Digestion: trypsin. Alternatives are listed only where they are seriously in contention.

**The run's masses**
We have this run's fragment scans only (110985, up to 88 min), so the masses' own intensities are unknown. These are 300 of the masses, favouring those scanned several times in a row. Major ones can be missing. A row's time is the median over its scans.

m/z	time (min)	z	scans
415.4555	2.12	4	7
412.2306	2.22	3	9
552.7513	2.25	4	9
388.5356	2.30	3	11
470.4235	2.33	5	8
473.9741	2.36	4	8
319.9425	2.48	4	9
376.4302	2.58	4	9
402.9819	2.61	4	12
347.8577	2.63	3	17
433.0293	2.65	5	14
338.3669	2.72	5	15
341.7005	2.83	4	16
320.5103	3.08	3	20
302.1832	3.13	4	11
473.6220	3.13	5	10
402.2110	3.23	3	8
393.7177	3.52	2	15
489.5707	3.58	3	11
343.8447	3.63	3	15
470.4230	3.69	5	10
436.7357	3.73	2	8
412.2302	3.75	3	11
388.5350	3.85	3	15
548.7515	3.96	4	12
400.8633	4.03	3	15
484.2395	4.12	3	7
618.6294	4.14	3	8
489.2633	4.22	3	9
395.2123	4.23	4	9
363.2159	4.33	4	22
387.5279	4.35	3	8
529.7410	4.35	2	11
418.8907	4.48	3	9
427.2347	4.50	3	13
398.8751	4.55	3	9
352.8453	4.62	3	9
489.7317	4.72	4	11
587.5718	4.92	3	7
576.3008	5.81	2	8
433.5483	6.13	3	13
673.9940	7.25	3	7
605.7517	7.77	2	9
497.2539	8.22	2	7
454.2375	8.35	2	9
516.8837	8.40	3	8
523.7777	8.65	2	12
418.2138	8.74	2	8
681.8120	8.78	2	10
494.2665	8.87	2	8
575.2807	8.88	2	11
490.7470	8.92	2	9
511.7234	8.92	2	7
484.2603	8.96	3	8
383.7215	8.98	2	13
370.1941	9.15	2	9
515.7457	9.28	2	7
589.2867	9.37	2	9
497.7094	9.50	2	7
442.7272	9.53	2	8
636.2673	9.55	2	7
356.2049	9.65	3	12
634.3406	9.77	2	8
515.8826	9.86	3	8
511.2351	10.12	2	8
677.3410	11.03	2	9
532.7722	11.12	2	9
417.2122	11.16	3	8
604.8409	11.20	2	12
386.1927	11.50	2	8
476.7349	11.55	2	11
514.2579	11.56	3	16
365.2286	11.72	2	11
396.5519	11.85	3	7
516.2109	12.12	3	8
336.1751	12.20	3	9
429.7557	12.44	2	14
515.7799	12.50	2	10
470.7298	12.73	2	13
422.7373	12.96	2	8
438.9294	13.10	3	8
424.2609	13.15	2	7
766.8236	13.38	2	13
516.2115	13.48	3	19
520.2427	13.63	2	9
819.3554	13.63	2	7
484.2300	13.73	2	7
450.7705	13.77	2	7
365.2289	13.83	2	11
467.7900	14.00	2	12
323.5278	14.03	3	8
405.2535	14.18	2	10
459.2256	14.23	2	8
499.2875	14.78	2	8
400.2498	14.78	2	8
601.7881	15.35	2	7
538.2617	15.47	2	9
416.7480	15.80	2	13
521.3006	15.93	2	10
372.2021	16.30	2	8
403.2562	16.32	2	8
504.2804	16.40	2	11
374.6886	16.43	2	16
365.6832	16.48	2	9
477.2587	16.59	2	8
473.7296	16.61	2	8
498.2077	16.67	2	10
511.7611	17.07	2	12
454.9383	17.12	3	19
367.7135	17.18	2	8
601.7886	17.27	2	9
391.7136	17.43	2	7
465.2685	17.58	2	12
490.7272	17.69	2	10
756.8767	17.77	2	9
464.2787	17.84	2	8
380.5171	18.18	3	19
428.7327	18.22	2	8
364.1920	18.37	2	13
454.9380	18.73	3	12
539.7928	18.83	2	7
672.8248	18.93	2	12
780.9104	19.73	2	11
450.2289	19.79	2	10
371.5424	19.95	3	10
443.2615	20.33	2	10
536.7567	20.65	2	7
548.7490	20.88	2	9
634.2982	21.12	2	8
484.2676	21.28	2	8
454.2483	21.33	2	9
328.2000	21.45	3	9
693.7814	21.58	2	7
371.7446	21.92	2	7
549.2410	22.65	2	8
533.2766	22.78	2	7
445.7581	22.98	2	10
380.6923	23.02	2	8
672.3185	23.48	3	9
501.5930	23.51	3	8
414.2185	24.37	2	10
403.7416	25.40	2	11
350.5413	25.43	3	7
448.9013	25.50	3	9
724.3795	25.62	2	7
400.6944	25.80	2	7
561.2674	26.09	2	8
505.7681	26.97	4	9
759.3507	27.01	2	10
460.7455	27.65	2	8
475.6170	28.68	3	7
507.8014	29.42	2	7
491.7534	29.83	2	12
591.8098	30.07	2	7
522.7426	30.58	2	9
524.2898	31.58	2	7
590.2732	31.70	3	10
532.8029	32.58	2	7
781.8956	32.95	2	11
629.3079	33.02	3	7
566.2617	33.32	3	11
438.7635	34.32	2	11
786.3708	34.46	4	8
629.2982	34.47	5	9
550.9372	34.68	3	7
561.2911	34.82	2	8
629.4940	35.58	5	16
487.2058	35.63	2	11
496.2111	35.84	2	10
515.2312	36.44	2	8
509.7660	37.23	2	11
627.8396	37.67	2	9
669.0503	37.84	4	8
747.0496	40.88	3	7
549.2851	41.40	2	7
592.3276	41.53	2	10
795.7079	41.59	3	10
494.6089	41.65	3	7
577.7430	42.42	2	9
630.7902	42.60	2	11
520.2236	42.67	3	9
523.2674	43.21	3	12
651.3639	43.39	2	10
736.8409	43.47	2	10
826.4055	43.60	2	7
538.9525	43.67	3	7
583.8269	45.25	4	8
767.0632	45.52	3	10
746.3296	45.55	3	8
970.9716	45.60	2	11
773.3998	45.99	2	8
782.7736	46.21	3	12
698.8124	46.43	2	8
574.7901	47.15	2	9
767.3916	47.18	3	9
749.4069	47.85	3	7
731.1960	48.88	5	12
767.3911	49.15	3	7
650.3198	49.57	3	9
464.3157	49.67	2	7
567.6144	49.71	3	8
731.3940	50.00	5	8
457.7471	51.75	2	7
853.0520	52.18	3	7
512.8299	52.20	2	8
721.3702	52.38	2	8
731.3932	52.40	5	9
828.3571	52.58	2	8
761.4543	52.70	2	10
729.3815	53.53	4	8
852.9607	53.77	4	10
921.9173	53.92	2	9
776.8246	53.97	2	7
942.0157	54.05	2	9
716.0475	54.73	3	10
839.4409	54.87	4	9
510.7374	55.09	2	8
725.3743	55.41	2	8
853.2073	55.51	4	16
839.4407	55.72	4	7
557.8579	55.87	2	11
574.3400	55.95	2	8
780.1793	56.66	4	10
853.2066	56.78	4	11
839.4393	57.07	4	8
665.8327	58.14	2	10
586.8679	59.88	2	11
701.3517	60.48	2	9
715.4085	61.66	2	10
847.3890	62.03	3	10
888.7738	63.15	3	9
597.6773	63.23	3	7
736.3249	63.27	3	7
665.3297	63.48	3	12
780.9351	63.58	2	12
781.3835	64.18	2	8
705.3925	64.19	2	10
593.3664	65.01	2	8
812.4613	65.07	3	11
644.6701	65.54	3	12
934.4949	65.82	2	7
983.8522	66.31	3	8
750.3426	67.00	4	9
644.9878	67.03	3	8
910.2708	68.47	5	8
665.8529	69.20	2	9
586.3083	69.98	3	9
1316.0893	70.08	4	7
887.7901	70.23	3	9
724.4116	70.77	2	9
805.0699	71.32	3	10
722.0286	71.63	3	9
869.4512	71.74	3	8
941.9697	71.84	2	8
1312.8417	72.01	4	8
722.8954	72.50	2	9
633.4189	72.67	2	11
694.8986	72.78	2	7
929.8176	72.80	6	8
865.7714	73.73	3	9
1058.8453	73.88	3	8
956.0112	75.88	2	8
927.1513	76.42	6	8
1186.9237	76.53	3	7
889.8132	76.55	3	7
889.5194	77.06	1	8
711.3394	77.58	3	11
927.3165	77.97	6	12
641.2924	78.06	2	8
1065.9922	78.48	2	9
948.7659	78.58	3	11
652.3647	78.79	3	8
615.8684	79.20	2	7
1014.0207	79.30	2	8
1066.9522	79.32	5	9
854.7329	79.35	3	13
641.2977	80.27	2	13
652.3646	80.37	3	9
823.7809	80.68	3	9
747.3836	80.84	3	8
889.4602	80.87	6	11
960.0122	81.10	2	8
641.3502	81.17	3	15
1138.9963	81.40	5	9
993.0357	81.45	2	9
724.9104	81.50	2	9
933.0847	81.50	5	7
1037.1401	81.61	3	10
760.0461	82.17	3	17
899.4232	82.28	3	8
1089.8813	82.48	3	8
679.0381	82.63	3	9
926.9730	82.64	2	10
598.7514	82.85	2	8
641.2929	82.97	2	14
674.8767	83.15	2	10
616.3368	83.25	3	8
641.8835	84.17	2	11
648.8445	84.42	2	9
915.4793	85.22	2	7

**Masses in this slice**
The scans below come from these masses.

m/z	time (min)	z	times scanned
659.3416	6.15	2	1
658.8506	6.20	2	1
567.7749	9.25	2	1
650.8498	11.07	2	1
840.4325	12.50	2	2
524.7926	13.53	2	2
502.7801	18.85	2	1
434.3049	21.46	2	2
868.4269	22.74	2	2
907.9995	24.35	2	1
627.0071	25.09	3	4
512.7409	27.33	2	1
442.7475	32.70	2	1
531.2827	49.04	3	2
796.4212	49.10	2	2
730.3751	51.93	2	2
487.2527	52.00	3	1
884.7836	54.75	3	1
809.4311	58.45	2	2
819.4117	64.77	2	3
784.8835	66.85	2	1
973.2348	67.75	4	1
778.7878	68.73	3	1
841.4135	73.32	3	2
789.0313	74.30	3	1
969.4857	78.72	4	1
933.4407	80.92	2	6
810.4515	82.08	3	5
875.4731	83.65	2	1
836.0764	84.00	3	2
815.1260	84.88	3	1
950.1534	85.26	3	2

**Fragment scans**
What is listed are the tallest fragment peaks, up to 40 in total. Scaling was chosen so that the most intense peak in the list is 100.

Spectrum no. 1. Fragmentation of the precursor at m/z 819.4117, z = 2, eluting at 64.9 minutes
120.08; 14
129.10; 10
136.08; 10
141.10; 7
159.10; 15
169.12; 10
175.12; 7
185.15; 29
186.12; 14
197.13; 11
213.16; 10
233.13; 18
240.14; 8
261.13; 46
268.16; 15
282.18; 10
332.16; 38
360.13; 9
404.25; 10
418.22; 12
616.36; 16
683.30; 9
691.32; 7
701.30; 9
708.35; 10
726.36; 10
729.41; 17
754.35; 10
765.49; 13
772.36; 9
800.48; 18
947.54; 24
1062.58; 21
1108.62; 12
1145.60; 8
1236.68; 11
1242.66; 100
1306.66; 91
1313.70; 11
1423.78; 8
Match: M(+15.99)LAPM(+15.99)DFAIVVGWR - 99%
Fragment ions:
- imm(F), 120.08
- y1, 175.12
- b2-CH4SO, 197.13
- IV internal, 213.16
- a2, 233.13
- b2, 261.13
- LAP internal, 282.18
- b3, 332.16
- y3, 418.22
- y5, 616.36
- PM(+15.99)DFAI internal, 691.32
- y7, 800.48
- y8, 947.54
- y9, 1062.58
- y11-CH4SO, 1242.66
- y11, 1306.66
- y12-CH4SO, 1313.70

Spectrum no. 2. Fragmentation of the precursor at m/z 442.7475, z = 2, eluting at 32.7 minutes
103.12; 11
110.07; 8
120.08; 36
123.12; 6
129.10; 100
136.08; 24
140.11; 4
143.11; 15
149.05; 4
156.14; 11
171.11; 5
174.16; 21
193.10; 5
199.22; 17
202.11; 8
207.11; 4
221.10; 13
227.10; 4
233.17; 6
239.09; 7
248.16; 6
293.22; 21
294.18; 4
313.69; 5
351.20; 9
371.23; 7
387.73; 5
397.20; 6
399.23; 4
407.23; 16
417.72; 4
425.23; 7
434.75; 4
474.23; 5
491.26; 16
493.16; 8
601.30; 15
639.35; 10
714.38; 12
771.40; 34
Match: LGLSYGFK - 99%
Fragment ions:
- imm(F), 120.08
- y1-H2O, 129.10
- imm(Y), 136.08
- b2, 171.11
- y2, 294.18
- y3, 351.20
- b4, 371.23
- y5, 601.30
- y6, 714.38
- y7, 771.40

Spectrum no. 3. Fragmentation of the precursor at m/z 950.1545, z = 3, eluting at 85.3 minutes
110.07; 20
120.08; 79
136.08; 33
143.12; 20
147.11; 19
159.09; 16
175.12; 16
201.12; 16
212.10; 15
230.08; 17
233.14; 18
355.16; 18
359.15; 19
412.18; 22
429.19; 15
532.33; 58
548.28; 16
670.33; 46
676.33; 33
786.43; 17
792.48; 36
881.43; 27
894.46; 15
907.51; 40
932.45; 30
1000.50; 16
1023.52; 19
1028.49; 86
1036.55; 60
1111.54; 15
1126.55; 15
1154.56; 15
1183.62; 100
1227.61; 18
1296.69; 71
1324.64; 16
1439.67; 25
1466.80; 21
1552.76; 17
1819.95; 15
Match: GALHQYPNFPQEGILFEDFLPIFR - 99%
Fragment ions:
- imm(H), 110.07
- imm(F), 120.08
- imm(Y), 136.08
- y1, 175.12
- PN internal, 212.10
- PQE internal, 355.16
- PQEG internal, 412.18
- HQY internal, 429.19
- y4, 532.33
- b6, 670.33
- y6, 792.48
- b8, 881.43
- y7, 907.51
- a9, 1000.50
- b9, 1028.49
- y8, 1036.55
- y9, 1183.62
- y10, 1296.69
- b13, 1439.67
- y12, 1466.80
- b14, 1552.76

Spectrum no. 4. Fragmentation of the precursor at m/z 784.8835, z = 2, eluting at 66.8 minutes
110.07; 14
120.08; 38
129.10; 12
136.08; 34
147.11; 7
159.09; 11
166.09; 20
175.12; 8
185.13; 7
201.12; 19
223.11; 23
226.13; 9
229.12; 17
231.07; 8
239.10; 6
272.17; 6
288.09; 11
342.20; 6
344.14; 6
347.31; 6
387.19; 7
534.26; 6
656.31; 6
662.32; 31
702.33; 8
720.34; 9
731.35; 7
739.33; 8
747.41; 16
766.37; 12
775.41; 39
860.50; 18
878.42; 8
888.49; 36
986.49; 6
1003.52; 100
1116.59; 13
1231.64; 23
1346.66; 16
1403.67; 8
Match: RTEFQLLDIDDGF - 99%
Fragment ions:
- imm(F), 120.08
- y1, 166.09
- y2, 223.11
- DID internal, 344.14
- b3, 387.19
- b4, 534.26
- b5, 662.32
- a6, 747.41
- b6, 775.41
- a7, 860.50
- b7, 888.49
- b8-NH3, 986.49
- b8, 1003.52
- b9, 1116.59
- b10, 1231.64
- b11, 1346.66
- b12, 1403.67

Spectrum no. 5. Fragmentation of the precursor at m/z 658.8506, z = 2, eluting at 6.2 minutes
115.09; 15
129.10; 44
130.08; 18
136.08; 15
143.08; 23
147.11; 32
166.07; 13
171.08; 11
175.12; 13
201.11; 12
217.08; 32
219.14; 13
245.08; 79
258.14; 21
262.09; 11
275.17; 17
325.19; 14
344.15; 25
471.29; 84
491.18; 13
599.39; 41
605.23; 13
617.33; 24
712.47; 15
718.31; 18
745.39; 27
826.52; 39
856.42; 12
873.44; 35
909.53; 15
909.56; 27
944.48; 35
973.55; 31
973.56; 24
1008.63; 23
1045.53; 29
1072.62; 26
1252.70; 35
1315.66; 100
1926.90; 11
Match: DEVM(+15.99)NIKPVQK - 99%
Fragment ions:
- a2, 217.08
- b2, 245.08
- y2-NH3, 258.14
- M(+15.99)N internal, 262.09
- y2, 275.17
- PVQ internal, 325.19
- b3, 344.15
- y4, 471.29
- b4, 491.18
- y5, 599.39
- b5, 605.23
- y6, 712.47
- b6, 718.31
- y7, 826.52
- y8, 973.55
- y9, 1072.62

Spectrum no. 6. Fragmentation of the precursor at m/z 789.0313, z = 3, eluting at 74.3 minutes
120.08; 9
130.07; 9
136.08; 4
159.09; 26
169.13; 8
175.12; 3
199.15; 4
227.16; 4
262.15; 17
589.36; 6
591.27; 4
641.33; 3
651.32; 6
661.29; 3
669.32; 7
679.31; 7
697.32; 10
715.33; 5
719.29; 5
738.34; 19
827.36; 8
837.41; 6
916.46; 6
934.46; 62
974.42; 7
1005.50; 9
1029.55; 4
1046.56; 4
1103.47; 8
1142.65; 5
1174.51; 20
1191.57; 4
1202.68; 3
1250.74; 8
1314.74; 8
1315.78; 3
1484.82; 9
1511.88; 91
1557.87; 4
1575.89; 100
Match: KGTDYDFFEAWAPVFESEAR - 99%
Fragment ions:
- imm(F), 120.08
- imm(Y), 136.08
- imm(W), 159.09
- y1, 175.12
- y5, 591.27
- y6, 738.34
- b7, 827.36
- y7, 837.41
- y8, 934.46
- b8, 974.42
- y9, 1005.50
- b9, 1103.47
- b10, 1174.51
- y10, 1191.57

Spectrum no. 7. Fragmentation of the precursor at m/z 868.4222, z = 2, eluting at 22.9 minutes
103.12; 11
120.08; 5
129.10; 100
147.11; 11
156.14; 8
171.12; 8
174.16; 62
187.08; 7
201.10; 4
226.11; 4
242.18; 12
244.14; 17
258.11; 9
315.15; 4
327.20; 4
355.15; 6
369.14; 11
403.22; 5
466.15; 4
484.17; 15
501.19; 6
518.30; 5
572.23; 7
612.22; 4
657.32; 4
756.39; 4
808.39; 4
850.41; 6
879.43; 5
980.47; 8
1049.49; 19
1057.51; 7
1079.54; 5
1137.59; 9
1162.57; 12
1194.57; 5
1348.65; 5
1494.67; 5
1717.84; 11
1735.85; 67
Match: KLNGEDVTAEFEANAK - 90%
Fragment ions:
- imm(F), 120.08
- y1-H2O, 129.10
- y1, 147.11
- b2, 242.18
- b6, 657.32
- b7, 756.39
- y7, 808.39
- y8, 879.43
- y9, 980.47
- b10, 1057.51
- y10, 1079.54
- y11, 1194.57
- y14, 1494.67
- parent, 1735.85
Probably co-isolated: DAAENAISDEQFAQPK, 2+, precursor 867.41. Ions: b3 258.11, b5 501.19, b6 572.23, y9 1049.49, y10 1162.57

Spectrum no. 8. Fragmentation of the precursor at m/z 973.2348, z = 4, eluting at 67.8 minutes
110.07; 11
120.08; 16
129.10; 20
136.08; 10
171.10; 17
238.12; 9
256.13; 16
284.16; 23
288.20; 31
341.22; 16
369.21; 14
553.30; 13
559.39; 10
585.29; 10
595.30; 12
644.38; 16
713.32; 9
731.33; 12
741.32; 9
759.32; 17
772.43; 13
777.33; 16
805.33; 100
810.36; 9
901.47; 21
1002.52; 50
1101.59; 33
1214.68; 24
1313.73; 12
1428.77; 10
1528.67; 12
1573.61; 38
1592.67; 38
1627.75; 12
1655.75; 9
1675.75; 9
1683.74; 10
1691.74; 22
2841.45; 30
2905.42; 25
Match: TDPTGISTIVPM(+15.99)ASHVDQTEHDLDVLVTEQGLADLR - 90%
Fragment ions:
- imm(H), 110.07
- y2, 288.20
- PTGI internal, 369.21
- b6, 585.29
- y6, 644.38
- y7, 772.43
- y8, 901.47
- y9, 1002.52
- y10, 1101.59
- y11, 1214.68
- y12, 1313.73
- y13, 1428.77
- y26, 2905.42

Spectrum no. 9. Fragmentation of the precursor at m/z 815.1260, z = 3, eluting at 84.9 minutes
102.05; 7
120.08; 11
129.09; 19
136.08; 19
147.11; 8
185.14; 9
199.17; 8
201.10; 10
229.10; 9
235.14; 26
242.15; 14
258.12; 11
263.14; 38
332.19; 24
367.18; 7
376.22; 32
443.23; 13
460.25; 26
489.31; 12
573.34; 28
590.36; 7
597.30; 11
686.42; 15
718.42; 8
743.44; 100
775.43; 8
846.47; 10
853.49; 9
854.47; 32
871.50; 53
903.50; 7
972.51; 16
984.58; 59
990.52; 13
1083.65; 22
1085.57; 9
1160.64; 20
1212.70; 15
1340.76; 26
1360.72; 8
Match: no reliable match

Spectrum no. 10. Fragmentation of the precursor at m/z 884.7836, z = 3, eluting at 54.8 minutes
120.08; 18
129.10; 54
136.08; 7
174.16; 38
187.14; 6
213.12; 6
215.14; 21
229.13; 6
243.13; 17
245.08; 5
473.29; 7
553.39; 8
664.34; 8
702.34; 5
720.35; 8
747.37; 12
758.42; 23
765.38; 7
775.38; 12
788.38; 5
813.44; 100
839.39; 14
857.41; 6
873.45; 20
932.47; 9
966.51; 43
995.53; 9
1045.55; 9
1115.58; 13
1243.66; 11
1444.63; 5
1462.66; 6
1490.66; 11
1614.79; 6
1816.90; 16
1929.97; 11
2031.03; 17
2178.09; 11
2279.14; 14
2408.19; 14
Match: unassigned

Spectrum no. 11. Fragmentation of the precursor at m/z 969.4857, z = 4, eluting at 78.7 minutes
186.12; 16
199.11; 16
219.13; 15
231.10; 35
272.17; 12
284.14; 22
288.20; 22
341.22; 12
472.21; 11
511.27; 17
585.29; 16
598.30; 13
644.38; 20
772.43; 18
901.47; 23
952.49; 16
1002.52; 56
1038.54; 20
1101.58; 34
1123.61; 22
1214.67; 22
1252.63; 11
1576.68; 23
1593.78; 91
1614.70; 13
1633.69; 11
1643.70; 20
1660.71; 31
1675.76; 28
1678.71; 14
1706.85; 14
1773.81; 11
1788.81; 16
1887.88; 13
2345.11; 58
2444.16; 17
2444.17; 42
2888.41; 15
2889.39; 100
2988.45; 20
Match: TDPTGISTIVPMASHVDQTEHDLDVLVTEQGLADLR at M+1 - 90%
Fragment ions:
- y2, 288.20
- b6, 585.29
- y6, 644.38
- y7, 772.43
- y8, 901.47
- y9, 1002.52
- y10, 1101.58
- y11, 1214.67
- y26, 2889.39
- y27, 2988.45

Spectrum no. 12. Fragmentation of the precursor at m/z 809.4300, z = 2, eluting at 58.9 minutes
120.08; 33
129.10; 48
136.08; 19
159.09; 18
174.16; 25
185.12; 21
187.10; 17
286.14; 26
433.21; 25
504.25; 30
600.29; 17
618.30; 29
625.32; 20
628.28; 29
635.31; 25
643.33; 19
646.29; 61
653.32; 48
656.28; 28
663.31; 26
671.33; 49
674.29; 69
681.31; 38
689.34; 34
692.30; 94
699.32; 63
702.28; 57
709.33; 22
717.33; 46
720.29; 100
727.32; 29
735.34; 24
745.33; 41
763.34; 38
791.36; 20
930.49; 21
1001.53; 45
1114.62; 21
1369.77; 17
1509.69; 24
Match: (+26.02)-TGTFAIAALQNIDEK - 35%; else none of these - 65%
Fragment ions:
- imm(F), 120.08
- y1-H2O, 129.10
- b3, 286.14
- b4, 433.21
- b5, 504.25
- y5, 618.30
- y8, 930.49
- y9, 1001.53
- y10, 1114.62

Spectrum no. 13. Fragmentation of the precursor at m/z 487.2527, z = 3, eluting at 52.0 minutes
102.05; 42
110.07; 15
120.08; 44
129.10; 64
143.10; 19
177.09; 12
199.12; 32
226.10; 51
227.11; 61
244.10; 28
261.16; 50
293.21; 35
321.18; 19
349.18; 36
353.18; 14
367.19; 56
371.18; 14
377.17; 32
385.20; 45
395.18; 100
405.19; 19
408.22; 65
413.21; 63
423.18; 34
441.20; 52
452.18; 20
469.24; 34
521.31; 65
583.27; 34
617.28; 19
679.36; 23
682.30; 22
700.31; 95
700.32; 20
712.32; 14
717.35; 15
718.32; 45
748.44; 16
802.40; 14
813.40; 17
Match: ENPELENLLFNK - 90%
Fragment ions:
- a1, 102.05
- imm(F), 120.08
- y1-H2O, 129.10
- y2, 261.16
- y3, 408.22
- b4-H2O, 452.18
- y4, 521.31
- b5, 583.27
- b6, 712.32
- y6, 748.44

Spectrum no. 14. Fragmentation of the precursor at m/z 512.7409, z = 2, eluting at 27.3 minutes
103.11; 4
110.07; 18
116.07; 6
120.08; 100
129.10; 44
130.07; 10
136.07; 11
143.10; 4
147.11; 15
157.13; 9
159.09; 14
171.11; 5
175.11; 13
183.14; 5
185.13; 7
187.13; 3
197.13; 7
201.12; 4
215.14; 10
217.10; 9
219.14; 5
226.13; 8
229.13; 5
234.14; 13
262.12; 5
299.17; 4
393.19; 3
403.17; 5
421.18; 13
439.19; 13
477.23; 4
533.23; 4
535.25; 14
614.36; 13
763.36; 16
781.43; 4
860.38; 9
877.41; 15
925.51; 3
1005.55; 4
Match: FNDLDWSK - 99%
Fragment ions:
- imm(F), 120.08
- y1, 147.11
- imm(W), 159.09
- y2, 234.14
- b2, 262.12
- y4, 535.25
- y6, 763.36
- y7-NH3, 860.38
- y7, 877.41

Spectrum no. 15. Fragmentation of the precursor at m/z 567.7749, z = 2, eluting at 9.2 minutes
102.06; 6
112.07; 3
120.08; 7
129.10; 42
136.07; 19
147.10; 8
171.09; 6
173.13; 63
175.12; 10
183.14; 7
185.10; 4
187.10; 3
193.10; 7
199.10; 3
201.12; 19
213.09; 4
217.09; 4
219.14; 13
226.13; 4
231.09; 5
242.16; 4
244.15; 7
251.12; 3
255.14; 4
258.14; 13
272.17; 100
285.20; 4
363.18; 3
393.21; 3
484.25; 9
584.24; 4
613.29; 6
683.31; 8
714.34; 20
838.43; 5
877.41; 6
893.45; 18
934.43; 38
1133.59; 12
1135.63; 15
Match: SLGYTEPDPR - 99%
Fragment ions:
- imm(E), 102.06
- imm(Y), 136.07
- a2, 173.13
- y1, 175.12
- b2, 201.12
- y2-NH3, 255.14
- b3, 258.14
- y2, 272.17
- y4, 484.25
- y5, 613.29
- y6, 714.34
- y7, 877.41
- y8, 934.43

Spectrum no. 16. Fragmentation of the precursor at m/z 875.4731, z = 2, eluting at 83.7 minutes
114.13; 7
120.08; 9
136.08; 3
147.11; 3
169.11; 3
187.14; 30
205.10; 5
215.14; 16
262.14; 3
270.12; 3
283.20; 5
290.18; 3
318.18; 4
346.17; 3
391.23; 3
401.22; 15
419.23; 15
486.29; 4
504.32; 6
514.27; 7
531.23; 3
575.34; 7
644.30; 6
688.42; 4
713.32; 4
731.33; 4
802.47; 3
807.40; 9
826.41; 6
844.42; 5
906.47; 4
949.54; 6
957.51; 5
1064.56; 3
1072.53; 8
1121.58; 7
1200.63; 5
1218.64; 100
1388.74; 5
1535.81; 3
Match: TIFGLPGDFNLSLLDK - 99%
Fragment ions:
- imm(F), 120.08
- y1, 147.11
- a2, 187.14
- FG internal, 205.10
- b2, 215.14
- y2, 262.14
- IFG internal, 318.18
- b4-H2O, 401.22
- b4, 419.23
- y5, 575.34
- PGDFNL internal, 644.30
- y6, 688.42
- y7, 802.47
- y8, 949.54
- y9, 1064.56
- y10, 1121.58
- y11-H2O, 1200.63
- y11, 1218.64
- y13, 1388.74
- y14, 1535.81

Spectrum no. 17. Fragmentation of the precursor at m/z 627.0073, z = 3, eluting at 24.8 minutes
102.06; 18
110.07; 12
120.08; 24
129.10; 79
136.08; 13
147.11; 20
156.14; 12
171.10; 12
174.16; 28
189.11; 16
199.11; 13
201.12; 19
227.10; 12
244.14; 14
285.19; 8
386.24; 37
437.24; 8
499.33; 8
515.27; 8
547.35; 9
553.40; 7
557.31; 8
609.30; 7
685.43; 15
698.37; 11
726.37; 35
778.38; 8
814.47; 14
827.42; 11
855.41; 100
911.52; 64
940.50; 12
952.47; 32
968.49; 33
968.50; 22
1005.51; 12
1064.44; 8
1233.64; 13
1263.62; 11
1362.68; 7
Match: TSFRPHELPESVLPAAK - 90%
Fragment ions:
- imm(E), 102.06
- imm(H), 110.07
- imm(F), 120.08
- y1-H2O, 129.10
- PE internal, 227.10
- y4, 386.24
- y5, 499.33
- y7, 685.43
- a6, 698.37
- b6, 726.37
- y8, 814.47
- a7, 827.42
- b7, 855.41
- y9, 911.52
- a8, 940.50
- b8, 968.50
- b11-H2O, 1263.62
- b12-H2O, 1362.68

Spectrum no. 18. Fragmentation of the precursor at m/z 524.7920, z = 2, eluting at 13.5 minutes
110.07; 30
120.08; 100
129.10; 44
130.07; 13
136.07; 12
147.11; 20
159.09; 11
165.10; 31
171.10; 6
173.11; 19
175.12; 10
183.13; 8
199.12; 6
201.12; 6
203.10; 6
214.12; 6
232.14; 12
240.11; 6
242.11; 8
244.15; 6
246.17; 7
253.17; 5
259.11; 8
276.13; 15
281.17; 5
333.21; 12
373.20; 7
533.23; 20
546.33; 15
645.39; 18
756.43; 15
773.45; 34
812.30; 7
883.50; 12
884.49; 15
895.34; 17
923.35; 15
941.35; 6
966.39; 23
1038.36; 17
Match: FQQVNVSVK - 99%
Fragment ions:
- imm(F), 120.08
- b2-NH3, 259.11
- b2, 276.13
- y3, 333.21
- y5, 546.33
- y6, 645.39
- y7-NH3, 756.43
- y7, 773.45
- y8-H2O, 883.50
- y8-NH3, 884.49

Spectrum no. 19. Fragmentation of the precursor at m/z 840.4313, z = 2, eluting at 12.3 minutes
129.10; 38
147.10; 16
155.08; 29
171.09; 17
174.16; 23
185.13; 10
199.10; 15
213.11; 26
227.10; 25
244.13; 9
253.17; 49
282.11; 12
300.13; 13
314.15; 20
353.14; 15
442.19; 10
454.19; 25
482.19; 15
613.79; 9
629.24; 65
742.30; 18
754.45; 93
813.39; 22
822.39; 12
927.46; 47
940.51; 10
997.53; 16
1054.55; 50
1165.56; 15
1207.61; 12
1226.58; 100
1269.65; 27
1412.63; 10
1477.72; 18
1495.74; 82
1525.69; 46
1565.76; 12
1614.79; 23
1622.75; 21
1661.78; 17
Match: LAPESQGGGEPPTGALAK - 90%
Fragment ions:
- b2, 185.13
- PESQ internal, 442.19
- y8, 754.45
- y10, 940.51
- y11, 997.53
- y12, 1054.55
- y14, 1269.65
- y16-H2O, 1477.72
- y16, 1495.74

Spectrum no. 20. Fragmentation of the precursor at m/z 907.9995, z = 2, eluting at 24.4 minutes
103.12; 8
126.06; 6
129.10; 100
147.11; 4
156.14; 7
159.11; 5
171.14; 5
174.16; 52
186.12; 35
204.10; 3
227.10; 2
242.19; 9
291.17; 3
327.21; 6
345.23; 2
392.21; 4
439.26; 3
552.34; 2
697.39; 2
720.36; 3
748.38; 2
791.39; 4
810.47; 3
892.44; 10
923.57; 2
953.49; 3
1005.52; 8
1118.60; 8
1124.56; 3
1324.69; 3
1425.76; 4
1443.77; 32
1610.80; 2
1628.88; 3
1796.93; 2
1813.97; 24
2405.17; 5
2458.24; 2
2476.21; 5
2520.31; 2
Match: SVGKPEVLITANDVTSGK - 99%
Fragment ions:
- y1-H2O, 129.10
- y1, 147.11
- y2-H2O, 186.12
- y3, 291.17
- y4, 392.21
- PEVL internal, 439.26
- PEVLI internal, 552.34
- b7, 697.39
- y7, 720.36
- y8, 791.39
- b8, 810.47
- y9, 892.44
- b9, 923.57
- y10, 1005.52
- y11, 1118.60
- y14-H2O, 1425.76
- y14, 1443.77
- y16, 1628.88

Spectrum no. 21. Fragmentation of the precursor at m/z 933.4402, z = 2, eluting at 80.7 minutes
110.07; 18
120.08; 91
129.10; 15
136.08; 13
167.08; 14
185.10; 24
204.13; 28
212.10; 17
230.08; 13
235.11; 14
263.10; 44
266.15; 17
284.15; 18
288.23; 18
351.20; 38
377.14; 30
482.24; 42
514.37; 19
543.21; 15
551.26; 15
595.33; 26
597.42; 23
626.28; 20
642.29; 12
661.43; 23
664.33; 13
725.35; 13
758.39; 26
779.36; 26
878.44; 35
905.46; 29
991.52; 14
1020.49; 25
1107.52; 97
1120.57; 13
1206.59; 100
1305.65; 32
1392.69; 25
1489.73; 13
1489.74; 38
Match: FDNPSVVSDFYLMFGK - 99%
Fragment ions:
- imm(F), 120.08
- y1-H2O, 129.10
- imm(Y), 136.08
- y2, 204.13
- a2, 235.11
- b2, 263.10
- y3, 351.20
- b3, 377.14
- y4, 482.24
- b5-H2O, 543.21
- y5, 595.33
- b6-H2O, 642.29
- y6, 758.39
- y7, 905.46
- y8, 1020.49
- y9, 1107.52
- y10, 1206.59
- y11, 1305.65
- y12, 1392.69
- y13, 1489.74

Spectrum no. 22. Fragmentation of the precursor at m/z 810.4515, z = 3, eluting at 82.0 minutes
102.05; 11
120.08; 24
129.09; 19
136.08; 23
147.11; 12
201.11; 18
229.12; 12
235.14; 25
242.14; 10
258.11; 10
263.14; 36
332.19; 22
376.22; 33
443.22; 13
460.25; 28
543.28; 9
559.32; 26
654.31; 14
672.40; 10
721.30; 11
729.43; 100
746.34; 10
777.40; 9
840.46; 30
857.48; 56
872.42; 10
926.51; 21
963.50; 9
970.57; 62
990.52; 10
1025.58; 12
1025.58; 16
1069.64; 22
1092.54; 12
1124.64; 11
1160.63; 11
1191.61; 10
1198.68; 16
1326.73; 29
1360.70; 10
Match: YVLITGAGAGSIGAEVLQGLVQGGAK - 99%
Fragment ions:
- imm(E), 102.05
- imm(Y), 136.08
- y1, 147.11
- EV internal, 229.12
- a2, 235.14
- GAE internal, 258.11
- b2, 263.14
- y4, 332.19
- b3, 376.22
- y5-NH3, 443.22
- y5, 460.25
- y6, 559.32
- y7, 672.40
- y8, 729.43
- y9-NH3, 840.46
- y9, 857.48
- y10, 970.57
- b11, 990.52
- y11, 1069.64
- y25-H2O(2+), 1124.64
- b13, 1160.63
- y12, 1198.68
- y14, 1326.73
- b15, 1360.70

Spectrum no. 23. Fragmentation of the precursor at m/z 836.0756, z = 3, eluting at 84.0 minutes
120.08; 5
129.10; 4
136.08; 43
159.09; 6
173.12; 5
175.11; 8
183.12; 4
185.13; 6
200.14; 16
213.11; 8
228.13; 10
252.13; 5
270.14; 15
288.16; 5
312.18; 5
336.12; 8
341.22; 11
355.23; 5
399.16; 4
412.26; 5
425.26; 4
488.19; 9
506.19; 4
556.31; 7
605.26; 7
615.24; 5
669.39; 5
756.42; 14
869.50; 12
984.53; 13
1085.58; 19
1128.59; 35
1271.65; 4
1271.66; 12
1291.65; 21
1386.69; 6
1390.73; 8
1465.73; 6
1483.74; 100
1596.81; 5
Match: DGYSTVISSIPDWTDLSIMIHR - 90%
Fragment ions:
- imm(Y), 136.08
- imm(W), 159.09
- y4-NH3(2+), 270.14
- STV internal, 288.16
- b3, 336.12
- PDW internal, 399.16
- y3, 425.26
- b5-H2O, 506.19
- y4, 556.31
- b6-H2O, 605.26
- y5, 669.39
- y6, 756.42
- y7, 869.50
- y8, 984.53
- y9, 1085.58
- y10, 1271.65
- y11, 1386.69
- y12-H2O, 1465.73
- y12, 1483.74
- y13, 1596.81
Probably co-isolated: NLLAVAIAADYVYPEIEELKDR, 3+, precursor 835.78. Ions: b2 228.13, b4 412.26, y9 1128.59, y10 1291.65, y11 1390.73

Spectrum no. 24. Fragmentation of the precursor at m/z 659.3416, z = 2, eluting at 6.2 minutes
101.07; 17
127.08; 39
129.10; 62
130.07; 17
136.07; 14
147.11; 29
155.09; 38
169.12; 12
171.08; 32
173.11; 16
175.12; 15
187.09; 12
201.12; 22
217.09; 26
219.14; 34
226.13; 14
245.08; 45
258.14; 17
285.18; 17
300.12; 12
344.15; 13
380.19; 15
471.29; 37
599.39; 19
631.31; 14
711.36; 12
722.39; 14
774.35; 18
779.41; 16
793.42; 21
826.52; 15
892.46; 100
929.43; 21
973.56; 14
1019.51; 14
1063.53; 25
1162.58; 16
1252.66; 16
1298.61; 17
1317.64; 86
Match: DEVM(+15.99)NIKPVQK at M+1 - 60%; else none of these - 40%
Fragment ions:
- b2, 245.08
- b3, 344.15
- y4, 471.29
- y5, 599.39
- y7, 826.52
- y8, 973.56

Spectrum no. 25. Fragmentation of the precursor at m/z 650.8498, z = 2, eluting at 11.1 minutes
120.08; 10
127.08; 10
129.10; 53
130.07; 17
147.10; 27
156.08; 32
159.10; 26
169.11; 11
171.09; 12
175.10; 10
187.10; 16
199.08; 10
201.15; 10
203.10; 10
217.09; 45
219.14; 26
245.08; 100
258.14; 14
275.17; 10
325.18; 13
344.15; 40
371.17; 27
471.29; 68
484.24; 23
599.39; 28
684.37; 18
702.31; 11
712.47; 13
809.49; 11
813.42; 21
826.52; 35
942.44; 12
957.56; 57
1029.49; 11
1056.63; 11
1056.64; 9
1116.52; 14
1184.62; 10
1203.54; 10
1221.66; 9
Compared with scan 5, this peptide measures about 16.00 Da lighter. Shared peaks include that scan's b2, b3, y2, y4, y5, y6 and y7. Moved by the same mass: that scan's b6 to 702.31, y8 to 957.56, y9 to 1056.63.
Match: DEVMNIKPVQK - 99%
Fragment ions:
- b2, 245.08
- y2, 275.17
- b3, 344.15
- y4, 471.29
- y5, 599.39
- b6, 702.31
- y6, 712.47
- y7-NH3, 809.49
- y7, 826.52
- y8, 957.56
- y9, 1056.63

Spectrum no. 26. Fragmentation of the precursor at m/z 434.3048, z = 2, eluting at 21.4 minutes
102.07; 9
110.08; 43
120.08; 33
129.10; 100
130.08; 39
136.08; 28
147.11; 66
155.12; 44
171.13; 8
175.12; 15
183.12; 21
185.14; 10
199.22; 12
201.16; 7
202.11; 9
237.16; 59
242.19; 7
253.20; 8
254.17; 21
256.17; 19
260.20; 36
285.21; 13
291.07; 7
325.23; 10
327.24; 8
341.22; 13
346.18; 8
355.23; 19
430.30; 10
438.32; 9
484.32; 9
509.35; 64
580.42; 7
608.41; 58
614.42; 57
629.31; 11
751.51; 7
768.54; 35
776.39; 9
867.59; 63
Match: (+26.02)-VKAIAVLK - 90%
Fragment ions:
- y1-H2O, 129.10
- y1, 147.11
- b2-NH3, 237.16
- y2-H2O, 242.19
- AIA internal, 256.17
- y2, 260.20
- b3, 325.23
- AIAV internal, 355.23
- y4, 430.30
- b5, 509.35
- a6, 580.42
- b6, 608.41
- y6, 614.42

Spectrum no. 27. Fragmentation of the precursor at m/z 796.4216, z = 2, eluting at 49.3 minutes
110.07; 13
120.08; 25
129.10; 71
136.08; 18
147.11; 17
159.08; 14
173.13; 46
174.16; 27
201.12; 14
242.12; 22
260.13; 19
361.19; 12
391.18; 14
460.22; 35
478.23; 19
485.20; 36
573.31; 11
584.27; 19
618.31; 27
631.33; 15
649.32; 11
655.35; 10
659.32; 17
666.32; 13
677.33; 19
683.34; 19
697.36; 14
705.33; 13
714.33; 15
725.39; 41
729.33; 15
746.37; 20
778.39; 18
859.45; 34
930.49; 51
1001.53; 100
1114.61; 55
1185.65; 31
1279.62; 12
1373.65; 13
Match: TGTFAIAALQNIDEK - 99%
Fragment ions:
- imm(F), 120.08
- y1-H2O, 129.10
- y3, 391.18
- b5-H2O, 460.22
- b5, 478.23
- b6-H2O, 573.31
- y5, 618.31
- y6, 746.37
- y7, 859.45
- y8, 930.49
- y9, 1001.53
- y10, 1114.61
- y11, 1185.65

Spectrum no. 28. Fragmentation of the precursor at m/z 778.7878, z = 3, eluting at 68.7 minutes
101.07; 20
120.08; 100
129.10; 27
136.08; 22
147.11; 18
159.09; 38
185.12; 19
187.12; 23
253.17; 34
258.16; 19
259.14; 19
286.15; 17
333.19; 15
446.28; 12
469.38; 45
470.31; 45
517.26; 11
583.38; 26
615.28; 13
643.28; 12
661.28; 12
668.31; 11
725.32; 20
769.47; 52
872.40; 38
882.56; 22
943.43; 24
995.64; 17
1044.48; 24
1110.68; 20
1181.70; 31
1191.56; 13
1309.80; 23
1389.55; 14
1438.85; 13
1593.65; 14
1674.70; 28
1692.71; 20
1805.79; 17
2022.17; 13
Match: AIQTANIALEKADLLWIPVVR - 90%
Fragment ions:
- imm(Q), 101.07
- imm(W), 159.09
- y4, 470.31
- y6, 769.47
- y7, 882.56
- y8, 995.64
- y9, 1110.68
- y10, 1181.70
- y11, 1309.80
- y12, 1438.85
- y18, 2022.17

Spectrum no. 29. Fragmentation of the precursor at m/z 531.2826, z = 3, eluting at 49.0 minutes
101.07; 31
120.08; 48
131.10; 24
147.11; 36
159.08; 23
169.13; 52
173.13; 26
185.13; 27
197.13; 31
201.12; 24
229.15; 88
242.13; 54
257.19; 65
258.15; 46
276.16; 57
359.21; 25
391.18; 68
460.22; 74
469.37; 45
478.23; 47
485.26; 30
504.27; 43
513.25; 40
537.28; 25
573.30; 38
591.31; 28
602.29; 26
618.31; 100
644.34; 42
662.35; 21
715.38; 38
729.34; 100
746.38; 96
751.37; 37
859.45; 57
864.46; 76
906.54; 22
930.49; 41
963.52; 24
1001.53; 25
Same neutral mass as scan 27, at another charge and at about the same time. Shared peaks include that scan's b5, y3, y5, y7, y8 and y9.
Match: TGTFAIAALQNIDEK - 99%
Fragment ions:
- imm(Q), 101.07
- imm(F), 120.08
- b2, 159.08
- AI internal, 185.13
- y2-H2O, 258.15
- y2, 276.16
- y3, 391.18
- b5-H2O, 460.22
- b5, 478.23
- y4, 504.27
- b6-H2O, 573.30
- b6, 591.31
- y5, 618.31
- b7-H2O, 644.34
- b7, 662.35
- b8-H2O, 715.38
- y6-NH3, 729.34
- y7, 859.45
- y8, 930.49
- y9, 1001.53

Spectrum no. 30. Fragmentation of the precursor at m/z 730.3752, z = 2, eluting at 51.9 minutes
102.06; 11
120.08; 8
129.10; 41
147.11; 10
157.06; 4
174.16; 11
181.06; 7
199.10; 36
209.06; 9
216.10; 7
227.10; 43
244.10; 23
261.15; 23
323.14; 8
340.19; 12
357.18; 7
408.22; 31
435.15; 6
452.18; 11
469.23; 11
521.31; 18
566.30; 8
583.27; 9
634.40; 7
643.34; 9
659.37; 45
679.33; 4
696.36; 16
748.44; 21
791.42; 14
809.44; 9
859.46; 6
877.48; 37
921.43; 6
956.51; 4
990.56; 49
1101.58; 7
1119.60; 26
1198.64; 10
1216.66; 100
The same neutral mass as scan 13, at another charge and at about the same time. Shared peaks include that scan's b5, y2, y3, y4 and y6.
Match: ENPELENLLFNK - 99%
Fragment ions:
- a1, 102.06
- imm(F), 120.08
- y1-H2O, 129.10
- y1, 147.11
- a2, 216.10
- PE internal, 227.10
- y2, 261.15
- b3-H2O, 323.14
- PEL internal, 340.19
- LEN internal, 357.18
- y3, 408.22
- y4, 521.31
- b5, 583.27
- y5, 634.40
- PELENL internal, 696.36
- y6, 748.44
- y7-H2O, 859.46
- y7, 877.48
- b8-H2O, 921.43
- y8, 990.56
- y9, 1119.60
- y10-H2O, 1198.64
- y10, 1216.66

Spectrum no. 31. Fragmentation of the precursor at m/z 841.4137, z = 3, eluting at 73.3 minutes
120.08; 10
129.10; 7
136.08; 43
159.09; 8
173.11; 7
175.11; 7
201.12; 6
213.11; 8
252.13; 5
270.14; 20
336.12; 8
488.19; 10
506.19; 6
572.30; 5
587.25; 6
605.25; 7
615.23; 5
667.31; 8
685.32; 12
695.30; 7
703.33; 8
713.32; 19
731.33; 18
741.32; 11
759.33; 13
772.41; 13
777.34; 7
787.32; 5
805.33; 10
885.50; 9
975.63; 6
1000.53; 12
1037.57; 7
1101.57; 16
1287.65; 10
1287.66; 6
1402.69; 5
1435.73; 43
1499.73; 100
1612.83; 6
Relative to scan 23, this peptide measures about 16.01 Da heavier. Shared peaks include that scan's b3. Moved by the same mass: that scan's y7 to 885.50, y8 to 1000.53, y9 to 1101.57, y10 to 1287.66, y11 to 1402.69.
Match: DGYSTVISSIPDWTDLSIM(+15.99)IHR - 90%
Fragment ions:
- imm(Y), 136.08
- imm(W), 159.09
- TV internal, 201.12
- b3, 336.12
- b5-H2O, 506.19
- y4, 572.30
- b6-H2O, 605.25
- y6, 772.41
- y7, 885.50
- y8, 1000.53
- y9-CH4SO, 1037.57
- y9, 1101.57
- y10, 1287.66
- y11, 1402.69
- y12-CH4SO, 1435.73
- y12, 1499.73
- y13, 1612.83

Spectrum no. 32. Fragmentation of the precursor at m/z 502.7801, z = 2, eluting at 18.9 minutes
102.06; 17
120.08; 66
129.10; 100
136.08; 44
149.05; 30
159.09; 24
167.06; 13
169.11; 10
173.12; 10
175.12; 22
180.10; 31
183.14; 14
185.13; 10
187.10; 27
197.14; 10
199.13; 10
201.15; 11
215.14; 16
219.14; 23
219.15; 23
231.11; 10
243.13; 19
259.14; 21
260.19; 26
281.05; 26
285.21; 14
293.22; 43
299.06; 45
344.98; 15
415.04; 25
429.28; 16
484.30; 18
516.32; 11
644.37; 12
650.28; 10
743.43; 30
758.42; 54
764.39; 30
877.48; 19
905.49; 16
Match: VFNQVEIR - 90%
Fragment ions:
- imm(E), 102.06
- imm(F), 120.08
- a2, 219.15
- y4, 516.32
- y5, 644.37
- y6, 758.42
- y7, 905.49

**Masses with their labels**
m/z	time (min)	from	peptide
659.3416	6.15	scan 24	DEVM(+15.99)NIKPVQK at M+1 (uncertain)
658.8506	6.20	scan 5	DEVM(+15.99)NIKPVQK
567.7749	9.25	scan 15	SLGYTEPDPR
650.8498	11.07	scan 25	DEVMNIKPVQK
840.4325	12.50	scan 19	LAPESQGGGEPPTGALAK
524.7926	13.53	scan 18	FQQVNVSVK
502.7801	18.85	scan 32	VFNQVEIR
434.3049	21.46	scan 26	(+26.02)-VKAIAVLK
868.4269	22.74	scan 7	KLNGEDVTAEFEANAK
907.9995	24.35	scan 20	SVGKPEVLITANDVTSGK
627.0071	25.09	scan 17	TSFRPHELPESVLPAAK
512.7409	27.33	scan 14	FNDLDWSK
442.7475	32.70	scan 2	LGLSYGFK
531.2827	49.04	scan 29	TGTFAIAALQNIDEK
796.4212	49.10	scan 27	TGTFAIAALQNIDEK
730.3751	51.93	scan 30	ENPELENLLFNK
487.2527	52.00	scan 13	ENPELENLLFNK
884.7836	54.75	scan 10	no label
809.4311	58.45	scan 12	(+26.02)-TGTFAIAALQNIDEK (only a guess)
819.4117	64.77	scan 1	M(+15.99)LAPM(+15.99)DFAIVVGWR
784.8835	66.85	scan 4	RTEFQLLDIDDGF
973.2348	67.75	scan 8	TDPTGISTIVPM(+15.99)ASHVDQTEHDLDVLVTEQGLADLR
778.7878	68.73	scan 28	AIQTANIALEKADLLWIPVVR
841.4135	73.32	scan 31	DGYSTVISSIPDWTDLSIM(+15.99)IHR
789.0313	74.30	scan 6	KGTDYDFFEAWAPVFESEAR
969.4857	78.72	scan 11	TDPTGISTIVPMASHVDQTEHDLDVLVTEQGLADLR at M+1
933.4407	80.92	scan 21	FDNPSVVSDFYLMFGK
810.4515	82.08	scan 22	YVLITGAGAGSIGAEVLQGLVQGGAK
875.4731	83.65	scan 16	TIFGLPGDFNLSLLDK
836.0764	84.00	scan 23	DGYSTVISSIPDWTDLSIMIHR
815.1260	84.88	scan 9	no label
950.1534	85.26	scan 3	GALHQYPNFPQEGILFEDFLPIFR